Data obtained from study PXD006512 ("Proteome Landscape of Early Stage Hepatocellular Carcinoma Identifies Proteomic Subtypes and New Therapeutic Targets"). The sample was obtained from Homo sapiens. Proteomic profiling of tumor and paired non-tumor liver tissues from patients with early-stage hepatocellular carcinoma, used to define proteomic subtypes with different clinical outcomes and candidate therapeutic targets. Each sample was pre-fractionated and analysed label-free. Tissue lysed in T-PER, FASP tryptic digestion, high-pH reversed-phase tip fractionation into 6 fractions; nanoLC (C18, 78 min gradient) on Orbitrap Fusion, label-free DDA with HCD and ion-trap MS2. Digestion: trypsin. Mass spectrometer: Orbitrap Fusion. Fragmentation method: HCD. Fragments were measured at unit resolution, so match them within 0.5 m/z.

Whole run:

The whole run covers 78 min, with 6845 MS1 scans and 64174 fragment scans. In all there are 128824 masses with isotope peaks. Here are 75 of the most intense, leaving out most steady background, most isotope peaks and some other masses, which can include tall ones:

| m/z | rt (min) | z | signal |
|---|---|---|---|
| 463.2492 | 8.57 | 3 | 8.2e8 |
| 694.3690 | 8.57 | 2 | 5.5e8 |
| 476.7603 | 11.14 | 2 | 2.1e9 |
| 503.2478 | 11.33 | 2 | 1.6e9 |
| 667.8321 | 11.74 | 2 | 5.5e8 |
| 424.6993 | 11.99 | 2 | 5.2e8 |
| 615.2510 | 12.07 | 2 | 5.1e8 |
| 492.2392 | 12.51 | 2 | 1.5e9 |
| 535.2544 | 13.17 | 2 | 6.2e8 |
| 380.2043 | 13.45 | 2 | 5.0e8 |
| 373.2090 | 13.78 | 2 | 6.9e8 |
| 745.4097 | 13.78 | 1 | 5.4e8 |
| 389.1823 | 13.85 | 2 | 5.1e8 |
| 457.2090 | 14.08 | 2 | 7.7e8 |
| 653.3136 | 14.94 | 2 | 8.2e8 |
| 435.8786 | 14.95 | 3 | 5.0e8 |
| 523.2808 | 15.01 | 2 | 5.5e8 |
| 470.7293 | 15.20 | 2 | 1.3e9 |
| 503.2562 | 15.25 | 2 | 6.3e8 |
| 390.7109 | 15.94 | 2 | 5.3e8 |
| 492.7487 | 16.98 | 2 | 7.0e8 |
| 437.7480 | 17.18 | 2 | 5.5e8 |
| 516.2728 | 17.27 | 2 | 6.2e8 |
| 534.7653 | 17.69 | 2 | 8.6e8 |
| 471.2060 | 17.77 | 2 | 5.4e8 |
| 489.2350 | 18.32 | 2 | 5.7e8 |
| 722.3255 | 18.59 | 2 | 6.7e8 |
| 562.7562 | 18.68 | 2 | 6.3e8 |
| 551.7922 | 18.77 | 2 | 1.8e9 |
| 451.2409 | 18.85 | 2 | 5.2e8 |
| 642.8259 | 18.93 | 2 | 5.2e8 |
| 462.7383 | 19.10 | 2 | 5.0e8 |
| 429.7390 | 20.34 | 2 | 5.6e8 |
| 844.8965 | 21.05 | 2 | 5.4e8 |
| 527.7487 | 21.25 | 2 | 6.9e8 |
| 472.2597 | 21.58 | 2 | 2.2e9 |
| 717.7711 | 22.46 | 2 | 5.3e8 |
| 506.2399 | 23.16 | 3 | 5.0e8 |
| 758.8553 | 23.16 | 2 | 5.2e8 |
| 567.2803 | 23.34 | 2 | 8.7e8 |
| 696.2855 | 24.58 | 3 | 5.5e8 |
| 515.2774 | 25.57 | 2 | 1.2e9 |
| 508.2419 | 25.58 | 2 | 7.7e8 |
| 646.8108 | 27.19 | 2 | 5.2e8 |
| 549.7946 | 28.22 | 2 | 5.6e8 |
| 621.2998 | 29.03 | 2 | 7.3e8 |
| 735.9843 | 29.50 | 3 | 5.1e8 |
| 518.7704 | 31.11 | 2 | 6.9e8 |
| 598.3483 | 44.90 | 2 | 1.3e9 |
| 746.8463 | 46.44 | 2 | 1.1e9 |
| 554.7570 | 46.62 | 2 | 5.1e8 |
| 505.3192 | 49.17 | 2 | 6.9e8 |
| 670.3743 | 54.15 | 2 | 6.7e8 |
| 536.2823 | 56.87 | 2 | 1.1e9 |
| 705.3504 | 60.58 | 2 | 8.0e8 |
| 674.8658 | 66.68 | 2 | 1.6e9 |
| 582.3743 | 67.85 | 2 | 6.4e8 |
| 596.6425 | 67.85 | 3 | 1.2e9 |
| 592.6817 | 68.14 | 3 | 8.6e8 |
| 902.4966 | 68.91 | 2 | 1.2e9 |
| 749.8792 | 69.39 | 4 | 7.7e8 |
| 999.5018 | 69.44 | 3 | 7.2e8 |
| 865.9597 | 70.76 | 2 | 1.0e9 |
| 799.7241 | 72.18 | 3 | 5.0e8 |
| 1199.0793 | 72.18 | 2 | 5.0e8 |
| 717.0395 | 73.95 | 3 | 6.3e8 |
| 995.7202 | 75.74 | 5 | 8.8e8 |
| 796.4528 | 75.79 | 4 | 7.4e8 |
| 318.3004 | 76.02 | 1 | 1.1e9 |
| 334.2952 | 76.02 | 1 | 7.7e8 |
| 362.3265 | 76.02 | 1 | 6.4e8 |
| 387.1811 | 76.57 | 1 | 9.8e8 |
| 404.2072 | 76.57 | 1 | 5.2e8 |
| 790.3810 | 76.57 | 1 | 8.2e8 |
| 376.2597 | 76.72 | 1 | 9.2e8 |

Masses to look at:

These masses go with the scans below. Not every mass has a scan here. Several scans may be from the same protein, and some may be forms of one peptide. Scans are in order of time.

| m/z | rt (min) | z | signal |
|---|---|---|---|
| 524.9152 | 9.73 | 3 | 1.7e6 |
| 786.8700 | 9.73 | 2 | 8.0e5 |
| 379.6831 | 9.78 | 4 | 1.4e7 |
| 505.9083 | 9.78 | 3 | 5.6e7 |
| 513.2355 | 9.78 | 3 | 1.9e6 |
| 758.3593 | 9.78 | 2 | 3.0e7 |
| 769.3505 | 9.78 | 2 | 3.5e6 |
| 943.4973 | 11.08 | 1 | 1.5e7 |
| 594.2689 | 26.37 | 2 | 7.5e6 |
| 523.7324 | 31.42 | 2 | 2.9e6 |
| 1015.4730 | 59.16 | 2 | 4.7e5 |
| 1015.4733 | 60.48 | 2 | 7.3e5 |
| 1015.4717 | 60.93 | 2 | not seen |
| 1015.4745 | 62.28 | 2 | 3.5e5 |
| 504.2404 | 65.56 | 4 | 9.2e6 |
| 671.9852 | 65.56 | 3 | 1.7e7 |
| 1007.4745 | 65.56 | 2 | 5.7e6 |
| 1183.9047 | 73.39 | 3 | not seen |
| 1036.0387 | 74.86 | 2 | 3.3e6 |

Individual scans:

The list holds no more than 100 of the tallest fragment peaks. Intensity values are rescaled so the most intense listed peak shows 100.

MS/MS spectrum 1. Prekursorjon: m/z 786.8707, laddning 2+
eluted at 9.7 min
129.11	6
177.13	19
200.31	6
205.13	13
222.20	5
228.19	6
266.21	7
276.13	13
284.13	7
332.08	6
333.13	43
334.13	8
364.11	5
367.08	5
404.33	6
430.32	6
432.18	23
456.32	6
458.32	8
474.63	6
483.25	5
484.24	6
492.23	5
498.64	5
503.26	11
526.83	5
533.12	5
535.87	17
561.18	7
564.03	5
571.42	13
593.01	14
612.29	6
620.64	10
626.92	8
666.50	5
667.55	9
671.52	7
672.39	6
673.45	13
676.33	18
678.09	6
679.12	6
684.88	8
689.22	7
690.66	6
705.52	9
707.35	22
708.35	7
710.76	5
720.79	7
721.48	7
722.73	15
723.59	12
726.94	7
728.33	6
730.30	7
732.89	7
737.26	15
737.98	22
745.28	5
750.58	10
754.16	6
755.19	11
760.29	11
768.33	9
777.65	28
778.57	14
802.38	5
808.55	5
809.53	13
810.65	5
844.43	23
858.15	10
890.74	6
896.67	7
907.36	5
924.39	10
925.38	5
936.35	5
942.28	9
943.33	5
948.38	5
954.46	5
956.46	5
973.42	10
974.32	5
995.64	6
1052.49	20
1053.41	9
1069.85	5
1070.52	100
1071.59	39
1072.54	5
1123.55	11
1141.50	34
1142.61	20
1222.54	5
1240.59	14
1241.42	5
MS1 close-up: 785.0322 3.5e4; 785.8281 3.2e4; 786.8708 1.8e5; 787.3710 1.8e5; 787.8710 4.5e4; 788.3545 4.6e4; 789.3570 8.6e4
Assignment: GFQVAPEHH[+57.0215]NDHK [uncertain, 40%] / GFQVAPEHHND[+57.0215]HK [outside chance, 30%]
The doubt is over which residue is modified.
From: Cytoplasmic aconitate hydratase (ACO1, P21399), if the peptide is right
Ions assigned (first sequence): 129.11 is y1-H2O; 177.13 is a2; 205.13 is b2; 266.21 is y2-H2O; 284.13 is y2; 333.13 is b3; 404.33 is a4; 432.18 is b4; 503.26 is b5; 535.87 is y8 2+; 571.42 is y9 2+; 684.88 is y11 2+; 707.35 is y5; 708.35 is y5 M+1; 844.43 is y6; 956.46 is y7-NH3; 973.42 is y7; 974.32 is y7 M+1; 1052.49 is y8-H2O; 1053.41 is y8-H2O M+1; 1070.52 is y8; 1071.59 is y8 M+1; 1123.55 is y9-H2O; 1141.50 is y9; 1142.61 is y9 M+1; 1222.54 is y10-H2O; 1240.59 is y10; 1241.42 is y10 M+1

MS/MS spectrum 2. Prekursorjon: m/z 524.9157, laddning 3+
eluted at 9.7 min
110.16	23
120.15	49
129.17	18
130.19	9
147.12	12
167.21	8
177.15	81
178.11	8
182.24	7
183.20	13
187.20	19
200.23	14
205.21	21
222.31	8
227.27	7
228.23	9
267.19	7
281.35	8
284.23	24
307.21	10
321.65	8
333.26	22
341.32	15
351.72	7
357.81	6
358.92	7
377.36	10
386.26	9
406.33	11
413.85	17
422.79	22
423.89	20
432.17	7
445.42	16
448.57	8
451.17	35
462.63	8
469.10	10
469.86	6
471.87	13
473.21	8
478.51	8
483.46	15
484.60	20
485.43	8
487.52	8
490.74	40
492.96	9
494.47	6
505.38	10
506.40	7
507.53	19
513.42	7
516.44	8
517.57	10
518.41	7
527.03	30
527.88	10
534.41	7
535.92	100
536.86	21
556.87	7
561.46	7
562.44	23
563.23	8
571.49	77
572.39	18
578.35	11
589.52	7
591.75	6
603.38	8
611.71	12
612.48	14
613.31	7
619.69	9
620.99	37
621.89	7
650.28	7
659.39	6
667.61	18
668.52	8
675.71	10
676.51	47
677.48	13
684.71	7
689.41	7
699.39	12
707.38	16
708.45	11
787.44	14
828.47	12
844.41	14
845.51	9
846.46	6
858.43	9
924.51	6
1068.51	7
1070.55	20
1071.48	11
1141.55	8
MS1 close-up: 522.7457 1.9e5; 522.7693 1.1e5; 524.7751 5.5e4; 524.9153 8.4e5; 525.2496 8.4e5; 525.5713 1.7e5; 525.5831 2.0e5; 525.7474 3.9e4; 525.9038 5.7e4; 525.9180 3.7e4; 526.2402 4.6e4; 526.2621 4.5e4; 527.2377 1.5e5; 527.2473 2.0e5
Assignment: GFQVAPEHH[+57.0215]NDHK [uncertain, 60%] / GFQVAPEH[+57.0215]HNDHK [outside chance, 10%]
The doubt is over which residue is modified.
From: Cytoplasmic aconitate hydratase (ACO1, P21399), if the peptide is right
Ions assigned (first sequence): 110.16 is immonium H; 120.15 is immonium F; 129.17 is y1-H2O; 147.12 is y1; 177.15 is a2; 187.20 is b2-H2O; 200.23 is y3 2+; 205.21 is b2; 267.19 is y2-NH3; 284.23 is y2; 333.26 is b3; 422.79 is y6 2+; 432.17 is b4; 487.52 is y7 2+; 513.42 is y4; 527.03 is y8-H2O 2+; 535.92 is y8 2+; 571.49 is y9 2+; 620.99 is y10 2+; 689.41 is y5-H2O; 707.38 is y5; 844.41 is y6; 845.51 is y6 M+1; 1070.55 is y8; 1071.48 is y8 M+1; 1141.55 is y9

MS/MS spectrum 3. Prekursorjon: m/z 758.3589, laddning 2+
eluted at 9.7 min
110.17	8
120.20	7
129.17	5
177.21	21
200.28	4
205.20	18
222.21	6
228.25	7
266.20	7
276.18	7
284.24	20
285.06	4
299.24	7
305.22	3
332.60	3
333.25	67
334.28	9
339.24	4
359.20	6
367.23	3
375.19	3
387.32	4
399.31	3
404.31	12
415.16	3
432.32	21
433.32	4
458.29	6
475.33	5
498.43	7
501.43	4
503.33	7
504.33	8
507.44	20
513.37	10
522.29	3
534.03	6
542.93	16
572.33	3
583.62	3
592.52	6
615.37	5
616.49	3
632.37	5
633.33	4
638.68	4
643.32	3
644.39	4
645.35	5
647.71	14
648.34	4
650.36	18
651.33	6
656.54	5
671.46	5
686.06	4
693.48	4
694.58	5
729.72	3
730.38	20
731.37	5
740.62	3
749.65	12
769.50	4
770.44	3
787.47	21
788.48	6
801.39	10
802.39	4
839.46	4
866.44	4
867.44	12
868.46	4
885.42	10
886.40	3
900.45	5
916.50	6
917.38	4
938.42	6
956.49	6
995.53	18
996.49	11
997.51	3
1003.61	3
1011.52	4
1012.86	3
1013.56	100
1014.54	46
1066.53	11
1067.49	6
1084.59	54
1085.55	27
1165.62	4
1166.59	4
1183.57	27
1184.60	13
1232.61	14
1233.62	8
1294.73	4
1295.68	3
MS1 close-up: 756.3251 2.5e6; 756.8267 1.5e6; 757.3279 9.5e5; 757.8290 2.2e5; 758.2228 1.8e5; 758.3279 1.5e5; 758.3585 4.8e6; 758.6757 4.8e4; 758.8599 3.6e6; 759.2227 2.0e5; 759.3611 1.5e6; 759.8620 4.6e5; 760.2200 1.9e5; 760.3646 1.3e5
Assignment: GFQVAPEHHNDHK [secure, 99%]
From: Cytoplasmic aconitate hydratase (ACO1, P21399)
Ions assigned: 110.17 is immonium H; 120.20 is immonium F; 129.17 is y1-H2O; 177.21 is a2; 205.20 is b2; 284.24 is y2; 305.22 is a3; 333.25 is b3; 399.31 is y3; 404.31 is a4; 432.32 is b4; 433.32 is b4 M+1; 475.33 is a5; 503.33 is b5; 507.44 is y8 2+; 513.37 is y4; 542.93 is y9 2+; 632.37 is y5-H2O; 650.36 is y5; 651.33 is y5 M+1; 749.65 is parent-H2O 2+; 769.50 is y6-H2O; 787.47 is y6; 788.48 is y6 M+1; 866.44 is b8; 916.50 is y7; 917.38 is y7 M+1; 995.53 is y8-H2O; 1003.61 is b9; 1013.56 is y8; 1014.54 is y8 M+1; 1066.53 is y9-H2O; 1084.59 is y9; 1085.55 is y9 M+1; 1165.62 is y10-H2O; 1183.57 is y10; 1184.60 is y10 M+1; 1232.61 is b11; 1233.62 is b11 M+1; 1294.73 is y11-NH3; 1295.68 is y11-NH3 M+1

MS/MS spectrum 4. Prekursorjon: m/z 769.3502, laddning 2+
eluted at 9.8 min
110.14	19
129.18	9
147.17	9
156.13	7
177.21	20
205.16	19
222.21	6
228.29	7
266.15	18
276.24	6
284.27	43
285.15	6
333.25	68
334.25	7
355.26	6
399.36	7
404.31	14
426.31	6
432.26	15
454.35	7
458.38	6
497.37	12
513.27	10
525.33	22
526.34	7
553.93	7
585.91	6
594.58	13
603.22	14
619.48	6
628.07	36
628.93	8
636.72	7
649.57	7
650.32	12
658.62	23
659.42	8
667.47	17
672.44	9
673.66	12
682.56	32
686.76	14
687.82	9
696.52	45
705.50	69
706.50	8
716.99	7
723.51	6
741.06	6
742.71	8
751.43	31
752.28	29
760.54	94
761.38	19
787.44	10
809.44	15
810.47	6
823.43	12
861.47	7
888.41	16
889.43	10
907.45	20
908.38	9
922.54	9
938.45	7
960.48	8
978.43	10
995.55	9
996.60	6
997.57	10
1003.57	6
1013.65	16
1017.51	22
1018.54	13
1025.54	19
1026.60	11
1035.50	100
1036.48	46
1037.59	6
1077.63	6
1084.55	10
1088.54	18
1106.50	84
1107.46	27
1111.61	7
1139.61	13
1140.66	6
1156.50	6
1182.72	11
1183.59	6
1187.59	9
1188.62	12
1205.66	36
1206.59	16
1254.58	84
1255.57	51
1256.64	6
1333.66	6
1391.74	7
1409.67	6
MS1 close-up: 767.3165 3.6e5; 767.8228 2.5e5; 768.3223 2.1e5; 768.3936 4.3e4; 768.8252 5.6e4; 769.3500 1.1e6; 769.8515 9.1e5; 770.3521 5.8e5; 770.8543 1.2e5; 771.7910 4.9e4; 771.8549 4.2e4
Compared with scan 3, this peptide measures about 21.98 Da heavier. The peaks in common include that scan's b2, b3, b4, y2, y3, y4, y5 and y6. Moved by the same mass: that scan's b8 to 888.41, b9 to 1025.54, b11 to 1254.58, y7 to 938.45, y8 to 1035.50.
Assignment: GFQVAPEHHNDHK with a sodium ion in place of a proton (+21.982 Da); the site is not settled [probable, 90%]
From: Cytoplasmic aconitate hydratase (ACO1, P21399)
Ions assigned: 110.14 is immonium H; 129.18 is y1-H2O; 147.17 is y1; 177.21 is a2; 205.16 is b2; 266.15 is y2-H2O; 284.27 is y2; 333.25 is b3; 399.36 is y3; 404.31 is a4; 432.26 is b4; 513.27 is y4; 553.93 is y9 2+; 628.07 is b11 2+; 650.32 is y5; 667.47 is y11 2+; 696.52 is b12 2+; 723.51 is a7; 741.06 is y12 2+; 751.43 is b7; 760.54 is parent-H2O 2+; 787.44 is y6; 888.41 is b8; 889.43 is b8 M+1; 938.45 is y7; 997.57 is a9; 1017.51 is y8-H2O; 1018.54 is y8-H2O M+1; 1025.54 is b9; 1026.60 is b9 M+1; 1035.50 is y8; 1036.48 is y8 M+1; 1088.54 is y9-H2O; 1106.50 is y9; 1107.46 is y9 M+1; 1111.61 is a10; 1139.61 is b10; 1140.66 is b10 M+1; 1187.59 is y10-H2O; 1188.62 is y10-NH3; 1205.66 is y10; 1206.59 is y10 M+1; 1254.58 is b11; 1255.57 is b11 M+1; 1333.66 is y11; 1391.74 is b12

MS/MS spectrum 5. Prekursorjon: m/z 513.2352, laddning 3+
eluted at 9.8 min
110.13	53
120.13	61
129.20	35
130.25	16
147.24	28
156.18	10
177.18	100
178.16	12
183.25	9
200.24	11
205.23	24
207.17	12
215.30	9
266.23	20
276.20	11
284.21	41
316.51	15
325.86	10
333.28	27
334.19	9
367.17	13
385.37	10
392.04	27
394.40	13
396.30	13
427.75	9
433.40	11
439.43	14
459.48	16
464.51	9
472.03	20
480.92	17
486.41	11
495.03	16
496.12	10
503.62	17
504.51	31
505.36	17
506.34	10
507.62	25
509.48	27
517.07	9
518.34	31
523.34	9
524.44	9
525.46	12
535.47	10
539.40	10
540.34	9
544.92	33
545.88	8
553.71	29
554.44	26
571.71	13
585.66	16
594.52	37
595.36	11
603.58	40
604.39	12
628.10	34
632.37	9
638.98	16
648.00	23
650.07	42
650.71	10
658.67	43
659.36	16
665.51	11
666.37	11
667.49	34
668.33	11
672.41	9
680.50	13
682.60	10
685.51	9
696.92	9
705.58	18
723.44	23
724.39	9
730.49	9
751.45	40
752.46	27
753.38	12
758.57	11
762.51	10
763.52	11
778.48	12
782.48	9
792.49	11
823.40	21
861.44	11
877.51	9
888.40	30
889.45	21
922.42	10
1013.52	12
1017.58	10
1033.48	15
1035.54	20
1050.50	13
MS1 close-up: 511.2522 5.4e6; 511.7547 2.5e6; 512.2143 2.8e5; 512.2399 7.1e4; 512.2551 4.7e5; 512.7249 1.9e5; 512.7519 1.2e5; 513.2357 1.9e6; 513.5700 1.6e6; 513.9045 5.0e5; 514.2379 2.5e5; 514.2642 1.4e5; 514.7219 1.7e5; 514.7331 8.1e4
The same neutral mass as scan 4, in a different charge state and at about the same time. Shared peaks include scan 4's b2, b3, b7, b11 2+, y1, y2, y8 and y11 2+.
Assignment: GFQVAPEHHNDHK and a sodium ion in place of a proton (+21.982 Da), position not fixed by the fragments [probable, 90%]
From: Cytoplasmic aconitate hydratase (ACO1, P21399)
Ions assigned: 110.13 is immonium H; 120.13 is immonium F; 129.20 is y1-H2O; 147.24 is y1; 177.18 is a2; 205.23 is b2; 266.23 is y2-H2O; 284.21 is y2; 333.28 is b3; 394.40 is y6 2+; 504.51 is b9-H2O 2+; 518.34 is y8 2+; 603.58 is y10 2+; 628.10 is b11 2+; 632.37 is y5-H2O; 667.49 is y11 2+; 751.45 is b7; 1035.54 is y8

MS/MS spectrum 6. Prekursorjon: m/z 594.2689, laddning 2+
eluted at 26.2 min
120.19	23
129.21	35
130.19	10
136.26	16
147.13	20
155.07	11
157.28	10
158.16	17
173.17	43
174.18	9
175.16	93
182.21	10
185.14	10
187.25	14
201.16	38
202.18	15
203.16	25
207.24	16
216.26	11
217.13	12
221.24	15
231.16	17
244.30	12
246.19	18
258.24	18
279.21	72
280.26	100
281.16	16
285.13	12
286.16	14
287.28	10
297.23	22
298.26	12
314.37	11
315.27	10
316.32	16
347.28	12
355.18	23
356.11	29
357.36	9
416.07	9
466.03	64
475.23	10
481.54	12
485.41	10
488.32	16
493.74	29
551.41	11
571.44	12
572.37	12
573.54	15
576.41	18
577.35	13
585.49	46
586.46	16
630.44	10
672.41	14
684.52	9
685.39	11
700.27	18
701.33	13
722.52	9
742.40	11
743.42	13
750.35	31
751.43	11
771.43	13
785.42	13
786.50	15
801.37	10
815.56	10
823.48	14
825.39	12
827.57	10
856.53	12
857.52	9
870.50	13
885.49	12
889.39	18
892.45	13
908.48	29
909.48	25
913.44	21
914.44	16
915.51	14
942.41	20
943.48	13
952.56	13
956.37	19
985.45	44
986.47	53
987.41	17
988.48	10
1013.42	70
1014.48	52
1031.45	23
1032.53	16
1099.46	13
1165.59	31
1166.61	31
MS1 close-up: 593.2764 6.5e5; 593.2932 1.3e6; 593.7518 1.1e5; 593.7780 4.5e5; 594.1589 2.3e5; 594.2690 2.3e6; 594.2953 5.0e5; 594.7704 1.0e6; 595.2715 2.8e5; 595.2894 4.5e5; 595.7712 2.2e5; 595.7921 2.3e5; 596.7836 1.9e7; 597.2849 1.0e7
Assignment: no reliable match

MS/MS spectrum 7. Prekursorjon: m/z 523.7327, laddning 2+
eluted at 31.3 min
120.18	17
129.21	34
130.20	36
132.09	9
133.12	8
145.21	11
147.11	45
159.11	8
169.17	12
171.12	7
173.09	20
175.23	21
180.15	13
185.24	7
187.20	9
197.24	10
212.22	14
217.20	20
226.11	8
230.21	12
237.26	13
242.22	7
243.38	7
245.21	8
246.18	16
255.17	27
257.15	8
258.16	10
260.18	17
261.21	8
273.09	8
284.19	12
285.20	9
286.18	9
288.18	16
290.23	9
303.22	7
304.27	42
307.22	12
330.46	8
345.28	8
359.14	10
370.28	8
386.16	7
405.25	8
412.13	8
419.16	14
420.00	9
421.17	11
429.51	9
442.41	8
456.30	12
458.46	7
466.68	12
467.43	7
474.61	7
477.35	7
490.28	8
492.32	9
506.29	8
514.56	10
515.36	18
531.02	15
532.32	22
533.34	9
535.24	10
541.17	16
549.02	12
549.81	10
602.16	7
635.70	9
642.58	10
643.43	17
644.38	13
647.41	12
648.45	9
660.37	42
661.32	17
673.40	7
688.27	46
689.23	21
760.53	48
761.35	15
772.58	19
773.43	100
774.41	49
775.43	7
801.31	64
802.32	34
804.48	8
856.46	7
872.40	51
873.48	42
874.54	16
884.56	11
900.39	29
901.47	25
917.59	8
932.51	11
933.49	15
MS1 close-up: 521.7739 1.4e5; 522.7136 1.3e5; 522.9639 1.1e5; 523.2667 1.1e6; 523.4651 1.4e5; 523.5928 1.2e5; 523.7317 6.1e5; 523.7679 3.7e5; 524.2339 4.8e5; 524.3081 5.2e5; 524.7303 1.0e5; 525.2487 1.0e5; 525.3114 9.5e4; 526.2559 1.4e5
Assignment: NC[+57.0215]DEFLVK + a sodium ion in place of a proton (+21.982 Da) (site open) [probable, 90%]
From: Cytoplasmic aconitate hydratase (ACO1, P21399)
Ions assigned: 120.18 is immonium F; 129.21 is y1-H2O; 147.11 is y1; 246.18 is y2; 257.15 is b2-H2O; 258.16 is b2-NH3; 412.13 is b3; 506.29 is y4; 541.17 is b4; 688.27 is b5; 689.23 is b5 M+1; 801.31 is b6; 802.32 is b6 M+1; 900.39 is b7; 932.51 is y7

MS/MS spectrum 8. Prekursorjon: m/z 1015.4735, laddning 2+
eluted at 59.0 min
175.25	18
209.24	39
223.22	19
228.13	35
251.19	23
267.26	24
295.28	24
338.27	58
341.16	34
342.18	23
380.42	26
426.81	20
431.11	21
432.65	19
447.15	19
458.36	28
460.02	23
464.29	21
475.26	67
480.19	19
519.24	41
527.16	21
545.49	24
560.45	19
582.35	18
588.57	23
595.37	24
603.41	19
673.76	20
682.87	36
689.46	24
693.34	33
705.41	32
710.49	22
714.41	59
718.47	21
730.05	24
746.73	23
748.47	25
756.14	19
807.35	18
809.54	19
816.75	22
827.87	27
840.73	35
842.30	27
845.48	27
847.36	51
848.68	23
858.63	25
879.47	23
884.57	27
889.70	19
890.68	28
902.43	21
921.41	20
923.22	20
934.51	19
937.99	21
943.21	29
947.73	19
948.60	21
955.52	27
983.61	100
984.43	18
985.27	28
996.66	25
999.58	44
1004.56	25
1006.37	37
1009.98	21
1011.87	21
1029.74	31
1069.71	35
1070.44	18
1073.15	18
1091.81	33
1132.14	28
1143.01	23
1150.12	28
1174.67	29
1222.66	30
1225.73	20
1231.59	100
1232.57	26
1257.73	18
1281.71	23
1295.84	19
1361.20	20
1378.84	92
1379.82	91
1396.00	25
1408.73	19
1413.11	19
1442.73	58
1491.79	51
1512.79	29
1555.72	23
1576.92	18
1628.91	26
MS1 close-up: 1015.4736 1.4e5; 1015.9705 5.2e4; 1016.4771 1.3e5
Assignment: AHEHIFGM[+15.9949]VLMNDWSAR [probable, 90%] / AHEHIFGMVLM[+15.9949]NDWSAR [outside chance, 5%]
The doubt is over which residue is modified.
From: Fumarylacetoacetase (FAH, P16930)
Ions assigned (first sequence): 175.25 is y1; 209.24 is b2; 338.27 is b3; 475.26 is b4; 519.24 is y4; 560.45 is a5; 748.47 is y6; 847.36 is y14 2+; 879.47 is y7; 921.41 is b8-H2O; 1006.37 is parent-H2O 2+; 1091.81 is y9; 1442.73 is y12; 1555.72 is y13

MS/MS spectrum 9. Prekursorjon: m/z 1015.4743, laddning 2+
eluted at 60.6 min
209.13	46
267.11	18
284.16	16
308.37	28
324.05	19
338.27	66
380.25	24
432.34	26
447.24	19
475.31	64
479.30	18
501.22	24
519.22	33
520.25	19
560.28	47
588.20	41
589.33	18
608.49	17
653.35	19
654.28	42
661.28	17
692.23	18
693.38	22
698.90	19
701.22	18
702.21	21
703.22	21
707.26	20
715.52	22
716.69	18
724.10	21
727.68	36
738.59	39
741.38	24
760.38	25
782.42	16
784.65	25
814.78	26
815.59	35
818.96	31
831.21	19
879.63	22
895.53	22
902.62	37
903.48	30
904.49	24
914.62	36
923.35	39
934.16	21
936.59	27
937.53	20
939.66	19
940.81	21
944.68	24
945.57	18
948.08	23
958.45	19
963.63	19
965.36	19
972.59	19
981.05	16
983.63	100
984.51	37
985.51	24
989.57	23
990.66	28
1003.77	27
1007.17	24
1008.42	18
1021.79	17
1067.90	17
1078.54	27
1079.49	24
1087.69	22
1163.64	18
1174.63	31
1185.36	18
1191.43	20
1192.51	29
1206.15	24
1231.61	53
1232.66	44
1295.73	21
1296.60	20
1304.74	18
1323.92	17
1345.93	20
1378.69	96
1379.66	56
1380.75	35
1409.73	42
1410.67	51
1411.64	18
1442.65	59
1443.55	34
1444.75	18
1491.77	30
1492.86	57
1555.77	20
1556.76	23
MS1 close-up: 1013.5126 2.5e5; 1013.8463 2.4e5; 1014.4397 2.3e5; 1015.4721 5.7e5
The same precursor as scan 8, but 2 min later. A modification may sit on another residue here, which would move the fragments between the two sites. The peaks in common include scan 8's b2, b3, b4, y4, y12 and y13.
Assignment: AHEHIFGMVLM[+15.9949]NDWSAR [probable, 95%] / AHEHIFGM[+15.9949]VLMNDWSAR [outside chance, 5%]
The doubt is over which residue is modified.
From: Fumarylacetoacetase (FAH, P16930)
Ions assigned (first sequence): 209.13 is b2; 338.27 is b3; 447.24 is a4; 475.31 is b4; 501.22 is y4-H2O; 519.22 is y4; 560.28 is a5; 588.20 is b5; 589.33 is b5 M+1; 707.26 is a6; 895.53 is y7; 923.35 is b8; 1295.73 is y11; 1296.60 is y11 M+1; 1378.69 is b12-H2O; 1379.66 is b12-H2O M+1; 1442.65 is y12; 1443.55 is y12 M+1; 1555.77 is y13; 1556.76 is y13 M+1

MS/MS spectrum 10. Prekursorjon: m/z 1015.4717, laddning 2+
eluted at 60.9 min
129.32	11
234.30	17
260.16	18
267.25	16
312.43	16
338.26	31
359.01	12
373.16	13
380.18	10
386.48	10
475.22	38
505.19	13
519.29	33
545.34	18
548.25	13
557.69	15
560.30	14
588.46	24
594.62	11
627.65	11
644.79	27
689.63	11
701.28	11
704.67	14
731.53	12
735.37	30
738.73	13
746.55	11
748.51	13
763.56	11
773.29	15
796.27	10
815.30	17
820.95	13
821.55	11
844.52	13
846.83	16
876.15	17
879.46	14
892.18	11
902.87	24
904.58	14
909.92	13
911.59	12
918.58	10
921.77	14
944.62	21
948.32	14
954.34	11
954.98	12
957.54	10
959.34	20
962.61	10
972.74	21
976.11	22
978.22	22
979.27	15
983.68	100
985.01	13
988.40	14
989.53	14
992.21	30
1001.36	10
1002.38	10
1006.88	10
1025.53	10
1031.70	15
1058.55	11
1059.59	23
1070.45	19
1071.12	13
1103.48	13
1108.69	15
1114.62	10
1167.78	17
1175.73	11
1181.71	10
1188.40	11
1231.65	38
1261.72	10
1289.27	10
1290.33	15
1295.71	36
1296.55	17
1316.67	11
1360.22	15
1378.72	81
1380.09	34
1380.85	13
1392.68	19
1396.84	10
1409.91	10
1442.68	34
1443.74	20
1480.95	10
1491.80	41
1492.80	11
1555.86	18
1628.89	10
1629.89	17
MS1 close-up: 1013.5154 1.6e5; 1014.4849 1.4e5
The same precursor as scan 8, but 2 min later. Recurring here: scan 8's b3, b4, y4, y6, y7, y12 and y13.
Assignment: AHEHIFGM[+15.9949]VLMNDWSAR [secure, 98%]
From: Fumarylacetoacetase (FAH, P16930)
Ions assigned: 338.26 is b3; 475.22 is b4; 519.29 is y4; 560.30 is a5; 588.46 is b5; 735.37 is b6; 748.51 is y6; 879.46 is y7; 1295.71 is y11; 1296.55 is y11 M+1; 1378.72 is b12-H2O; 1396.84 is b12; 1442.68 is y12; 1443.74 is y12 M+1; 1555.86 is y13

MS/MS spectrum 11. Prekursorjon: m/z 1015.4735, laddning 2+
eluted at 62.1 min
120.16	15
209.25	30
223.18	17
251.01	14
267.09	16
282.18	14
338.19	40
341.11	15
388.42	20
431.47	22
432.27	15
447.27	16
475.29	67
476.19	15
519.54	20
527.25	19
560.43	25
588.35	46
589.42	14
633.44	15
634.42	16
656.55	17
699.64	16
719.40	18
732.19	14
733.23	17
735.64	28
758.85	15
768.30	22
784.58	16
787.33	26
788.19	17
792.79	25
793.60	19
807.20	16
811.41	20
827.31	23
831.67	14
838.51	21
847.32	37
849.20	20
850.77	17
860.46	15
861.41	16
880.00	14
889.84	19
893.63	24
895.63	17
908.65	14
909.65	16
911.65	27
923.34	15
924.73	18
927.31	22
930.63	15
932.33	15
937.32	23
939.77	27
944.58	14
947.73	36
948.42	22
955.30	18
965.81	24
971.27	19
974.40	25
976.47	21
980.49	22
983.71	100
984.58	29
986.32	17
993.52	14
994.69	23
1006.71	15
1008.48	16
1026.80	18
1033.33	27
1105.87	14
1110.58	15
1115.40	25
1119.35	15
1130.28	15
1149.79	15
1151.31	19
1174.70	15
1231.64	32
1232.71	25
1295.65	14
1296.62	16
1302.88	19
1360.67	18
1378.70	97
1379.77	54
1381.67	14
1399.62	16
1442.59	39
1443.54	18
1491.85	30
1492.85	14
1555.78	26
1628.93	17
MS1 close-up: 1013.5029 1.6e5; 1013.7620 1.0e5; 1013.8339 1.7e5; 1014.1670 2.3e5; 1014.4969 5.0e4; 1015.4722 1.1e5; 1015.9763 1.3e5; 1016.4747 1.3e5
The same precursor as scan 8, but 3 min later. A modification may sit on another residue here, which would move the fragments between the two sites. The peaks in common include scan 8's b2, b3, b4, y12, y13 and y14 2+.
Assignment: AHEHIFGMVLM[+15.9949]NDWSAR [probable, 95%]
From: Fumarylacetoacetase (FAH, P16930)
Ions assigned: 120.16 is immonium F; 209.25 is b2; 338.19 is b3; 447.27 is a4; 475.29 is b4; 476.19 is b4 M+1; 560.43 is a5; 588.35 is b5; 589.42 is b5 M+1; 634.42 is y5; 847.32 is y14 2+; 911.65 is y15 2+; 1006.71 is parent-H2O 2+; 1008.48 is y8; 1295.65 is y11; 1378.70 is b12-H2O; 1379.77 is b12-H2O M+1; 1442.59 is y12; 1443.54 is y12 M+1; 1555.78 is y13

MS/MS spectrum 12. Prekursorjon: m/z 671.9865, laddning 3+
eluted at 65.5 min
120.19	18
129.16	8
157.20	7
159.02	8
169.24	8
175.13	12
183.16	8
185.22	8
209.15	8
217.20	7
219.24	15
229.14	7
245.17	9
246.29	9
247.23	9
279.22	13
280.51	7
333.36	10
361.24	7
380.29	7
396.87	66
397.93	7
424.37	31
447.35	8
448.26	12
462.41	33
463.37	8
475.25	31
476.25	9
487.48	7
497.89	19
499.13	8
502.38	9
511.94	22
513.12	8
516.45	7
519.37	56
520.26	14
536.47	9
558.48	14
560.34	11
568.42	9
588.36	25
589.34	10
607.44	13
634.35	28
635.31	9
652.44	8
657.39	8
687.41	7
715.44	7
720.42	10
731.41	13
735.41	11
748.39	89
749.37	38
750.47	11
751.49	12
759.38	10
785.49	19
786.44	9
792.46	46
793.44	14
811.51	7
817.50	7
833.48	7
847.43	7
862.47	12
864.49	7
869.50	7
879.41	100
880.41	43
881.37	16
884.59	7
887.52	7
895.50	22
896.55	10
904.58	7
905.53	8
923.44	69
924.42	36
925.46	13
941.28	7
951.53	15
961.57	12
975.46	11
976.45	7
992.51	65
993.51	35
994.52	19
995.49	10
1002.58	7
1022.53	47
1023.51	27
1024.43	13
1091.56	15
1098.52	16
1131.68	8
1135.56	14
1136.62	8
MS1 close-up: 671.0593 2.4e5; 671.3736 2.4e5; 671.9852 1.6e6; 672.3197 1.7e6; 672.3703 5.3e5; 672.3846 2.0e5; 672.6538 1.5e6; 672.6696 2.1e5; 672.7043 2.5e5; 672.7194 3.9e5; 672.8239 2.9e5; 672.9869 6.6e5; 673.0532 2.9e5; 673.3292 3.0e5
Against scan 10, the neutral mass is about 15.99 Da lighter. Shared peaks include that scan's b4, b5, b6, y4, y6 and y7.
Assignment: AHEHIFGMVLMNDWSAR [secure, 99%]
From: Fumarylacetoacetase (FAH, P16930)
Ions assigned: 120.19 is immonium F; 157.20 is y1-H2O; 159.02 is immonium W; 175.13 is y1; 209.15 is b2; 229.14 is y2-NH3; 333.36 is y3; 396.87 is b7 2+; 462.41 is b8 2+; 475.25 is b4; 476.25 is b4 M+1; 511.94 is b9 2+; 519.37 is y4; 520.26 is y4 M+1; 568.42 is b10 2+; 588.36 is b5; 589.34 is b5 M+1; 634.35 is y5; 635.31 is y5 M+1; 735.41 is b6; 748.39 is y6; 749.37 is y6 M+1; 792.46 is b7; 793.44 is b7 M+1; 879.41 is y7; 880.41 is y7 M+1; 905.53 is b8-H2O; 923.44 is b8; 924.42 is b8 M+1; 975.46 is y8-NH3; 976.45 is y8-NH3 M+1; 992.51 is y8; 993.51 is y8 M+1; 1022.53 is b9; 1023.51 is b9 M+1; 1091.56 is y9; 1135.56 is b10; 1136.62 is b10 M+1

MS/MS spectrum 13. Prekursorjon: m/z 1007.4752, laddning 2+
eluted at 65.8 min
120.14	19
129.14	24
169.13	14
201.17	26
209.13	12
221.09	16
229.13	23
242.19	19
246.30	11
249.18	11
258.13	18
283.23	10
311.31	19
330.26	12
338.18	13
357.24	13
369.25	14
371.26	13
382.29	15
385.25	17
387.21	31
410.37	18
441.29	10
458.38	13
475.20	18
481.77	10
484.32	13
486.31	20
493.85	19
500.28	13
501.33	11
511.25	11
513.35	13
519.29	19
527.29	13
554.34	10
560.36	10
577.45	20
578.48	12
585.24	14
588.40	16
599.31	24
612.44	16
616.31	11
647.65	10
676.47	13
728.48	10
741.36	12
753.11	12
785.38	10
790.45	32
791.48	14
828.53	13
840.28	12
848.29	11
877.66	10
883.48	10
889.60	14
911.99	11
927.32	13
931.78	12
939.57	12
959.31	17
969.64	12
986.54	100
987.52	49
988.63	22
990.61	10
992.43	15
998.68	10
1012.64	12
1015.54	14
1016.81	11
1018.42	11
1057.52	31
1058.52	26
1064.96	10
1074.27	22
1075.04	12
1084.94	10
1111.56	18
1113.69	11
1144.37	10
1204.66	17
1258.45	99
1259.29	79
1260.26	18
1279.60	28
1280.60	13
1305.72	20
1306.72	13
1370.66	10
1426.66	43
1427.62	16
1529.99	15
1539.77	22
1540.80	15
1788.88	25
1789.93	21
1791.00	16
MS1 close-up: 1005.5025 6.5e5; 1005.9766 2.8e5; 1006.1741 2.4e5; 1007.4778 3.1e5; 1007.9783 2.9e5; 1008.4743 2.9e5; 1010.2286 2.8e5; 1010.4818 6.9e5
Same neutral mass as scan 12, in a different charge state and at about the same time. Shared peaks include scan 12's b2, b4, b5, y4 and y8.
Assignment: AHEHIFGMVLMNDWSAR [probable, 90%]
From: Fumarylacetoacetase (FAH, P16930)
Ions assigned: 120.14 is immonium F; 209.13 is b2; 229.13 is y2-NH3; 246.30 is y2; 338.18 is b3; 475.20 is b4; 519.29 is y4; 560.36 is a5; 588.40 is b5; 616.31 is y5-H2O; 992.43 is y8; 998.68 is parent-H2O 2+; 1279.60 is y11; 1280.60 is y11 M+1; 1426.66 is y12; 1427.62 is y12 M+1; 1539.77 is y13; 1540.80 is y13 M+1

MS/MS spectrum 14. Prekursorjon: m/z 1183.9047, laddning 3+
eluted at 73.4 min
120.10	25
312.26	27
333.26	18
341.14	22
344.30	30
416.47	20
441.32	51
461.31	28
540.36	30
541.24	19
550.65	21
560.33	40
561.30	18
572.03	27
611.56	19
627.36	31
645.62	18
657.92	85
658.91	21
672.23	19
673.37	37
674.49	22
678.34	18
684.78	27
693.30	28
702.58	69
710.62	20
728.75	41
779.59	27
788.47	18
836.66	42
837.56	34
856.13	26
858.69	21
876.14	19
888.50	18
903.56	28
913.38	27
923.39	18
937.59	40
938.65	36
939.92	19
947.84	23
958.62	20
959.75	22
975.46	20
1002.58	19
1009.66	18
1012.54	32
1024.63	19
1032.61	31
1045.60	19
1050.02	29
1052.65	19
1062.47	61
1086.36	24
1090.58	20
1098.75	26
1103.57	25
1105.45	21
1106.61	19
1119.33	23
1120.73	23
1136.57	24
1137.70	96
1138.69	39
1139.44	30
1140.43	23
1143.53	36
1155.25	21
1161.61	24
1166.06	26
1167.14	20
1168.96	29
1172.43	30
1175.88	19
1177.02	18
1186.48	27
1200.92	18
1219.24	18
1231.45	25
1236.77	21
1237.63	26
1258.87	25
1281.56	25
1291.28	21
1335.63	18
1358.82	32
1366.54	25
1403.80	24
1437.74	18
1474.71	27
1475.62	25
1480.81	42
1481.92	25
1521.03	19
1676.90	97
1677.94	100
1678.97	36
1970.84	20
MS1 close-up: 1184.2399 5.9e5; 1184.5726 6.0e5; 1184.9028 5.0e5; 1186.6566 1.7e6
Assignment: ATIANM[+57.0215]C[+57.0215]PEYGATAAFFPVDEVSITYLVQTGR [favoured, 65%] / ATIANMC[+57.0215]PE[+57.0215]YGATAAFFPVDEVSITYLVQTGR [outside chance, 5%]
The doubt is over which residue is modified.
From: Cytoplasmic aconitate hydratase (ACO1, P21399), if the peptide is right
Ions assigned (first sequence): 120.10 is immonium F; 333.26 is y3; 461.31 is y4; 560.33 is y5; 561.30 is y5 M+1; 673.37 is y6; 836.66 is y7; 888.50 is a8; 903.56 is y16-H2O 2+; 937.59 is y8; 1012.54 is y18-H2O 2+; 1032.61 is y9-H2O; 1045.60 is b9; 1098.75 is y20-H2O 2+; 1137.70 is y10; 1138.69 is y10 M+1; 1143.53 is y21 2+; 1236.77 is y11; 1366.54 is y25 2+; 1480.81 is y13; 1481.92 is y13 M+1; 1676.90 is y15; 1677.94 is y15 M+1; 1970.84 is b18

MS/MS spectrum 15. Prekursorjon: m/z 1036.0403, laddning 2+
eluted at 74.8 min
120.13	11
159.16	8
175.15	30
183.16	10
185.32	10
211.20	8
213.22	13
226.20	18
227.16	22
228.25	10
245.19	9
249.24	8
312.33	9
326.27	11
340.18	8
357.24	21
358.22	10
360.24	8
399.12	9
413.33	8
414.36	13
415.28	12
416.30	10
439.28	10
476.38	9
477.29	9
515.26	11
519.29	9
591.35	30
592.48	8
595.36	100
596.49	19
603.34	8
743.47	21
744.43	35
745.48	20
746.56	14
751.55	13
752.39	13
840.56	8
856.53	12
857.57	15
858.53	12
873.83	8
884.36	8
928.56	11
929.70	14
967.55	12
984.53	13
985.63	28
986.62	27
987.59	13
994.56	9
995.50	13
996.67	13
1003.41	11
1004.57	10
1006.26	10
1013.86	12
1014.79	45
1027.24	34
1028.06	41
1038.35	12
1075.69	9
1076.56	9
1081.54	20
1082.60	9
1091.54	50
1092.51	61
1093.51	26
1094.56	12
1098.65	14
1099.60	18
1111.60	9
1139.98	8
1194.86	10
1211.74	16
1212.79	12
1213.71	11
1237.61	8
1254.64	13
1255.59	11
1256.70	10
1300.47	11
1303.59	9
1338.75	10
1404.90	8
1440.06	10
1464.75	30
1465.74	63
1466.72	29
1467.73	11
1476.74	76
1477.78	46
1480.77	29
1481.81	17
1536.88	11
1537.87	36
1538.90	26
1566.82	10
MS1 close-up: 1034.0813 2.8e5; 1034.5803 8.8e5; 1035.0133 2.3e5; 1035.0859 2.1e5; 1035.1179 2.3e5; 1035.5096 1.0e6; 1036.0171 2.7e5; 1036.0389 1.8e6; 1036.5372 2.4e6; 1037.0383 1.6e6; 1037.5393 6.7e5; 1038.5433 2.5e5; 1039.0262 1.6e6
Assignment: no reliable match

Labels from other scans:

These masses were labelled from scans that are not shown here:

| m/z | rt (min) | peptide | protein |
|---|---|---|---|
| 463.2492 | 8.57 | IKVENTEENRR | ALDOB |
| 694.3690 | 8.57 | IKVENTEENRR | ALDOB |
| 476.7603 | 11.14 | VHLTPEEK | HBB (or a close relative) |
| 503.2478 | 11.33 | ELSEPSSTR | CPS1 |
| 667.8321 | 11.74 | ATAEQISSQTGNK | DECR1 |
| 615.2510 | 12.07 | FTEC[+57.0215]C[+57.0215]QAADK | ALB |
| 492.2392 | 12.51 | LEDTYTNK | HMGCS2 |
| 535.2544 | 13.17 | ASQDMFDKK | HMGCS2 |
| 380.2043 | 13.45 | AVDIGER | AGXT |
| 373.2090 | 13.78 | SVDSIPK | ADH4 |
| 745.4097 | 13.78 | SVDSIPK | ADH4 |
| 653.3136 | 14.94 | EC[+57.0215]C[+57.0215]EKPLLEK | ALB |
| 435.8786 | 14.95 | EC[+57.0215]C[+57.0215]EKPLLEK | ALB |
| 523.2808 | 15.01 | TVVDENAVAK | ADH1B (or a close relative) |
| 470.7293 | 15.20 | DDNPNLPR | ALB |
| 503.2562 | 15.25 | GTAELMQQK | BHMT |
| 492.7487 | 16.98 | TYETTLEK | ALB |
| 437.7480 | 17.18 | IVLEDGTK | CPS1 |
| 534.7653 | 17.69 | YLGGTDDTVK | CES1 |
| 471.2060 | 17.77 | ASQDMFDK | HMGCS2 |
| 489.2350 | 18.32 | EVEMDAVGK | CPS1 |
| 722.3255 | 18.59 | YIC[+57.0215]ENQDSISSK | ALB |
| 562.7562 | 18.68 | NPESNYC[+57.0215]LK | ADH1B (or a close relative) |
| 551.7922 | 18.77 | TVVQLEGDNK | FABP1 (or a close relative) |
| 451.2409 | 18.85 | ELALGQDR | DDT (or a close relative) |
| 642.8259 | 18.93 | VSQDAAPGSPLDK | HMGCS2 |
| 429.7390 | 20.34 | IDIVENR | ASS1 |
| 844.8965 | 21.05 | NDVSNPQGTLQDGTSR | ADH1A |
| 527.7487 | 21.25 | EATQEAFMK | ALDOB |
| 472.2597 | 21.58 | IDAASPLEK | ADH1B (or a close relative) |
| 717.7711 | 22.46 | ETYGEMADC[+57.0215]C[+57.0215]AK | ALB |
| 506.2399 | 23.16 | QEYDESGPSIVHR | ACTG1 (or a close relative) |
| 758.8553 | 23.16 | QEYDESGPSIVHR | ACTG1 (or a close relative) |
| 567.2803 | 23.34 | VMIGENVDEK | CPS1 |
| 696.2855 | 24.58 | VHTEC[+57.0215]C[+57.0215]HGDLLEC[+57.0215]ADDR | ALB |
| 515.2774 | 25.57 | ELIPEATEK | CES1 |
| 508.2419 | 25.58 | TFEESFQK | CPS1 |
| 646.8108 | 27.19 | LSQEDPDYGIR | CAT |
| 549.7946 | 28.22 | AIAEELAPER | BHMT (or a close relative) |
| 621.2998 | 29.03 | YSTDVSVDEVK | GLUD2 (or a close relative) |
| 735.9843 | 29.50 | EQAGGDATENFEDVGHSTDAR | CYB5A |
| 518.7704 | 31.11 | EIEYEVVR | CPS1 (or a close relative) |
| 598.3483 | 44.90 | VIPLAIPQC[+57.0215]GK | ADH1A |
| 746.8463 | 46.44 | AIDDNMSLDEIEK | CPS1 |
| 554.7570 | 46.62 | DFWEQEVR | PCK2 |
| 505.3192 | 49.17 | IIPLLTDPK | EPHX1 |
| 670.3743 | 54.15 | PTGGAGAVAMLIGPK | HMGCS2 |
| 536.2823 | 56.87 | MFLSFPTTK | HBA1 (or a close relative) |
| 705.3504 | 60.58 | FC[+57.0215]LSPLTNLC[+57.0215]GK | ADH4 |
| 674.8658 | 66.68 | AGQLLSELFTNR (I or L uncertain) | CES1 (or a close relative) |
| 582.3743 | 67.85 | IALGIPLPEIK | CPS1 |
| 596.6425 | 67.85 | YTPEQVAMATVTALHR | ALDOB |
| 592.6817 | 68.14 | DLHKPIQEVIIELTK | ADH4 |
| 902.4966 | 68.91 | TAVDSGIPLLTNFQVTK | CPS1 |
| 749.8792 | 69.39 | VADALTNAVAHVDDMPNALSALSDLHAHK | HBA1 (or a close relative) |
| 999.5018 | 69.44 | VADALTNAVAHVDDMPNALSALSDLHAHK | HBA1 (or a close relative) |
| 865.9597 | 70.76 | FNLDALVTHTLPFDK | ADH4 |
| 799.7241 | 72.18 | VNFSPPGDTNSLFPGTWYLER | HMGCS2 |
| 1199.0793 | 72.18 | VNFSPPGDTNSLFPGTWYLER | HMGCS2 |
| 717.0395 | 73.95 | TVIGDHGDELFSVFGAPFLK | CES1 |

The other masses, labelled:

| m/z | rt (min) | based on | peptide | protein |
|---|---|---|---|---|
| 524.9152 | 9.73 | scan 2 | GFQVAPEHH[+57.0215]NDHK (uncertain) | ACO1, if the peptide is right |
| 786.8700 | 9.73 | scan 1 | GFQVAPEHH[+57.0215]NDHK (only a guess) | ACO1, if the peptide is right |
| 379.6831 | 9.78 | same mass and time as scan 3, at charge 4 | GFQVAPEHHNDHK | ACO1 |
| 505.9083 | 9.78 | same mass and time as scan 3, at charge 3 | GFQVAPEHHNDHK | ACO1 |
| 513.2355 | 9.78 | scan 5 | GFQVAPEHHNDHK with a sodium ion in place of a proton (+21.982 Da); the site is not settled | ACO1 |
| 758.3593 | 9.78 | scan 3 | GFQVAPEHHNDHK | ACO1 |
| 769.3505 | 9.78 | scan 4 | GFQVAPEHHNDHK with a sodium ion in place of a proton (+21.982 Da); the site is not settled | ACO1 |
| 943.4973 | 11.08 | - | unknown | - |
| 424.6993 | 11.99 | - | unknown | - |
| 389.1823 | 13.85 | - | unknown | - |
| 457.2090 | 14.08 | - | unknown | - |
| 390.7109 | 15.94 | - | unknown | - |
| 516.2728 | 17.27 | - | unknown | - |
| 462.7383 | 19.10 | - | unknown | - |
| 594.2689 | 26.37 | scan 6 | unknown | - |
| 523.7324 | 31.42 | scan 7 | NC[+57.0215]DEFLVK, carrying a sodium ion in place of a proton (+21.982 Da) at an undetermined site | ACO1 |
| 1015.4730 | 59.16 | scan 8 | AHEHIFGM[+15.9949]VLMNDWSAR (site uncertain) | FAH |
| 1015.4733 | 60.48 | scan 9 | AHEHIFGMVLM[+15.9949]NDWSAR (site uncertain) | FAH |
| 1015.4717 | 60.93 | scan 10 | AHEHIFGM[+15.9949]VLMNDWSAR | FAH |
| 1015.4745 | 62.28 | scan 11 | AHEHIFGMVLM[+15.9949]NDWSAR | FAH |
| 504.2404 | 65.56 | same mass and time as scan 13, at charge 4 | AHEHIFGMVLMNDWSAR | FAH |
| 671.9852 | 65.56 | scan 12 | AHEHIFGMVLMNDWSAR | FAH |
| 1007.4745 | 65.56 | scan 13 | AHEHIFGMVLMNDWSAR | FAH |
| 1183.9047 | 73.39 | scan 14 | ATIANM[+57.0215]C[+57.0215]PEYGATAAFFPVDEVSITYLVQTGR (uncertain) | ACO1, if the peptide is right |
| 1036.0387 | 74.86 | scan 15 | unknown | - |
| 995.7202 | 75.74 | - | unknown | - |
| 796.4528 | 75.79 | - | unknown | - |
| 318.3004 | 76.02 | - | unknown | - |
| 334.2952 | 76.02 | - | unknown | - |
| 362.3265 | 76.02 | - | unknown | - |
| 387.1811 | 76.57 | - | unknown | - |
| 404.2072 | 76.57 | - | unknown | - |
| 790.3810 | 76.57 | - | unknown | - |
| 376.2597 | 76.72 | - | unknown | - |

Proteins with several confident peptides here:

- Scans 3, 4, 5 and 7: 2 peptides of Cytoplasmic aconitate hydratase (ACO1, P21399). These scans cover residues 49-56 and 401-413 of its 889 residues. Scans 1, 2 and 14 may belong here too.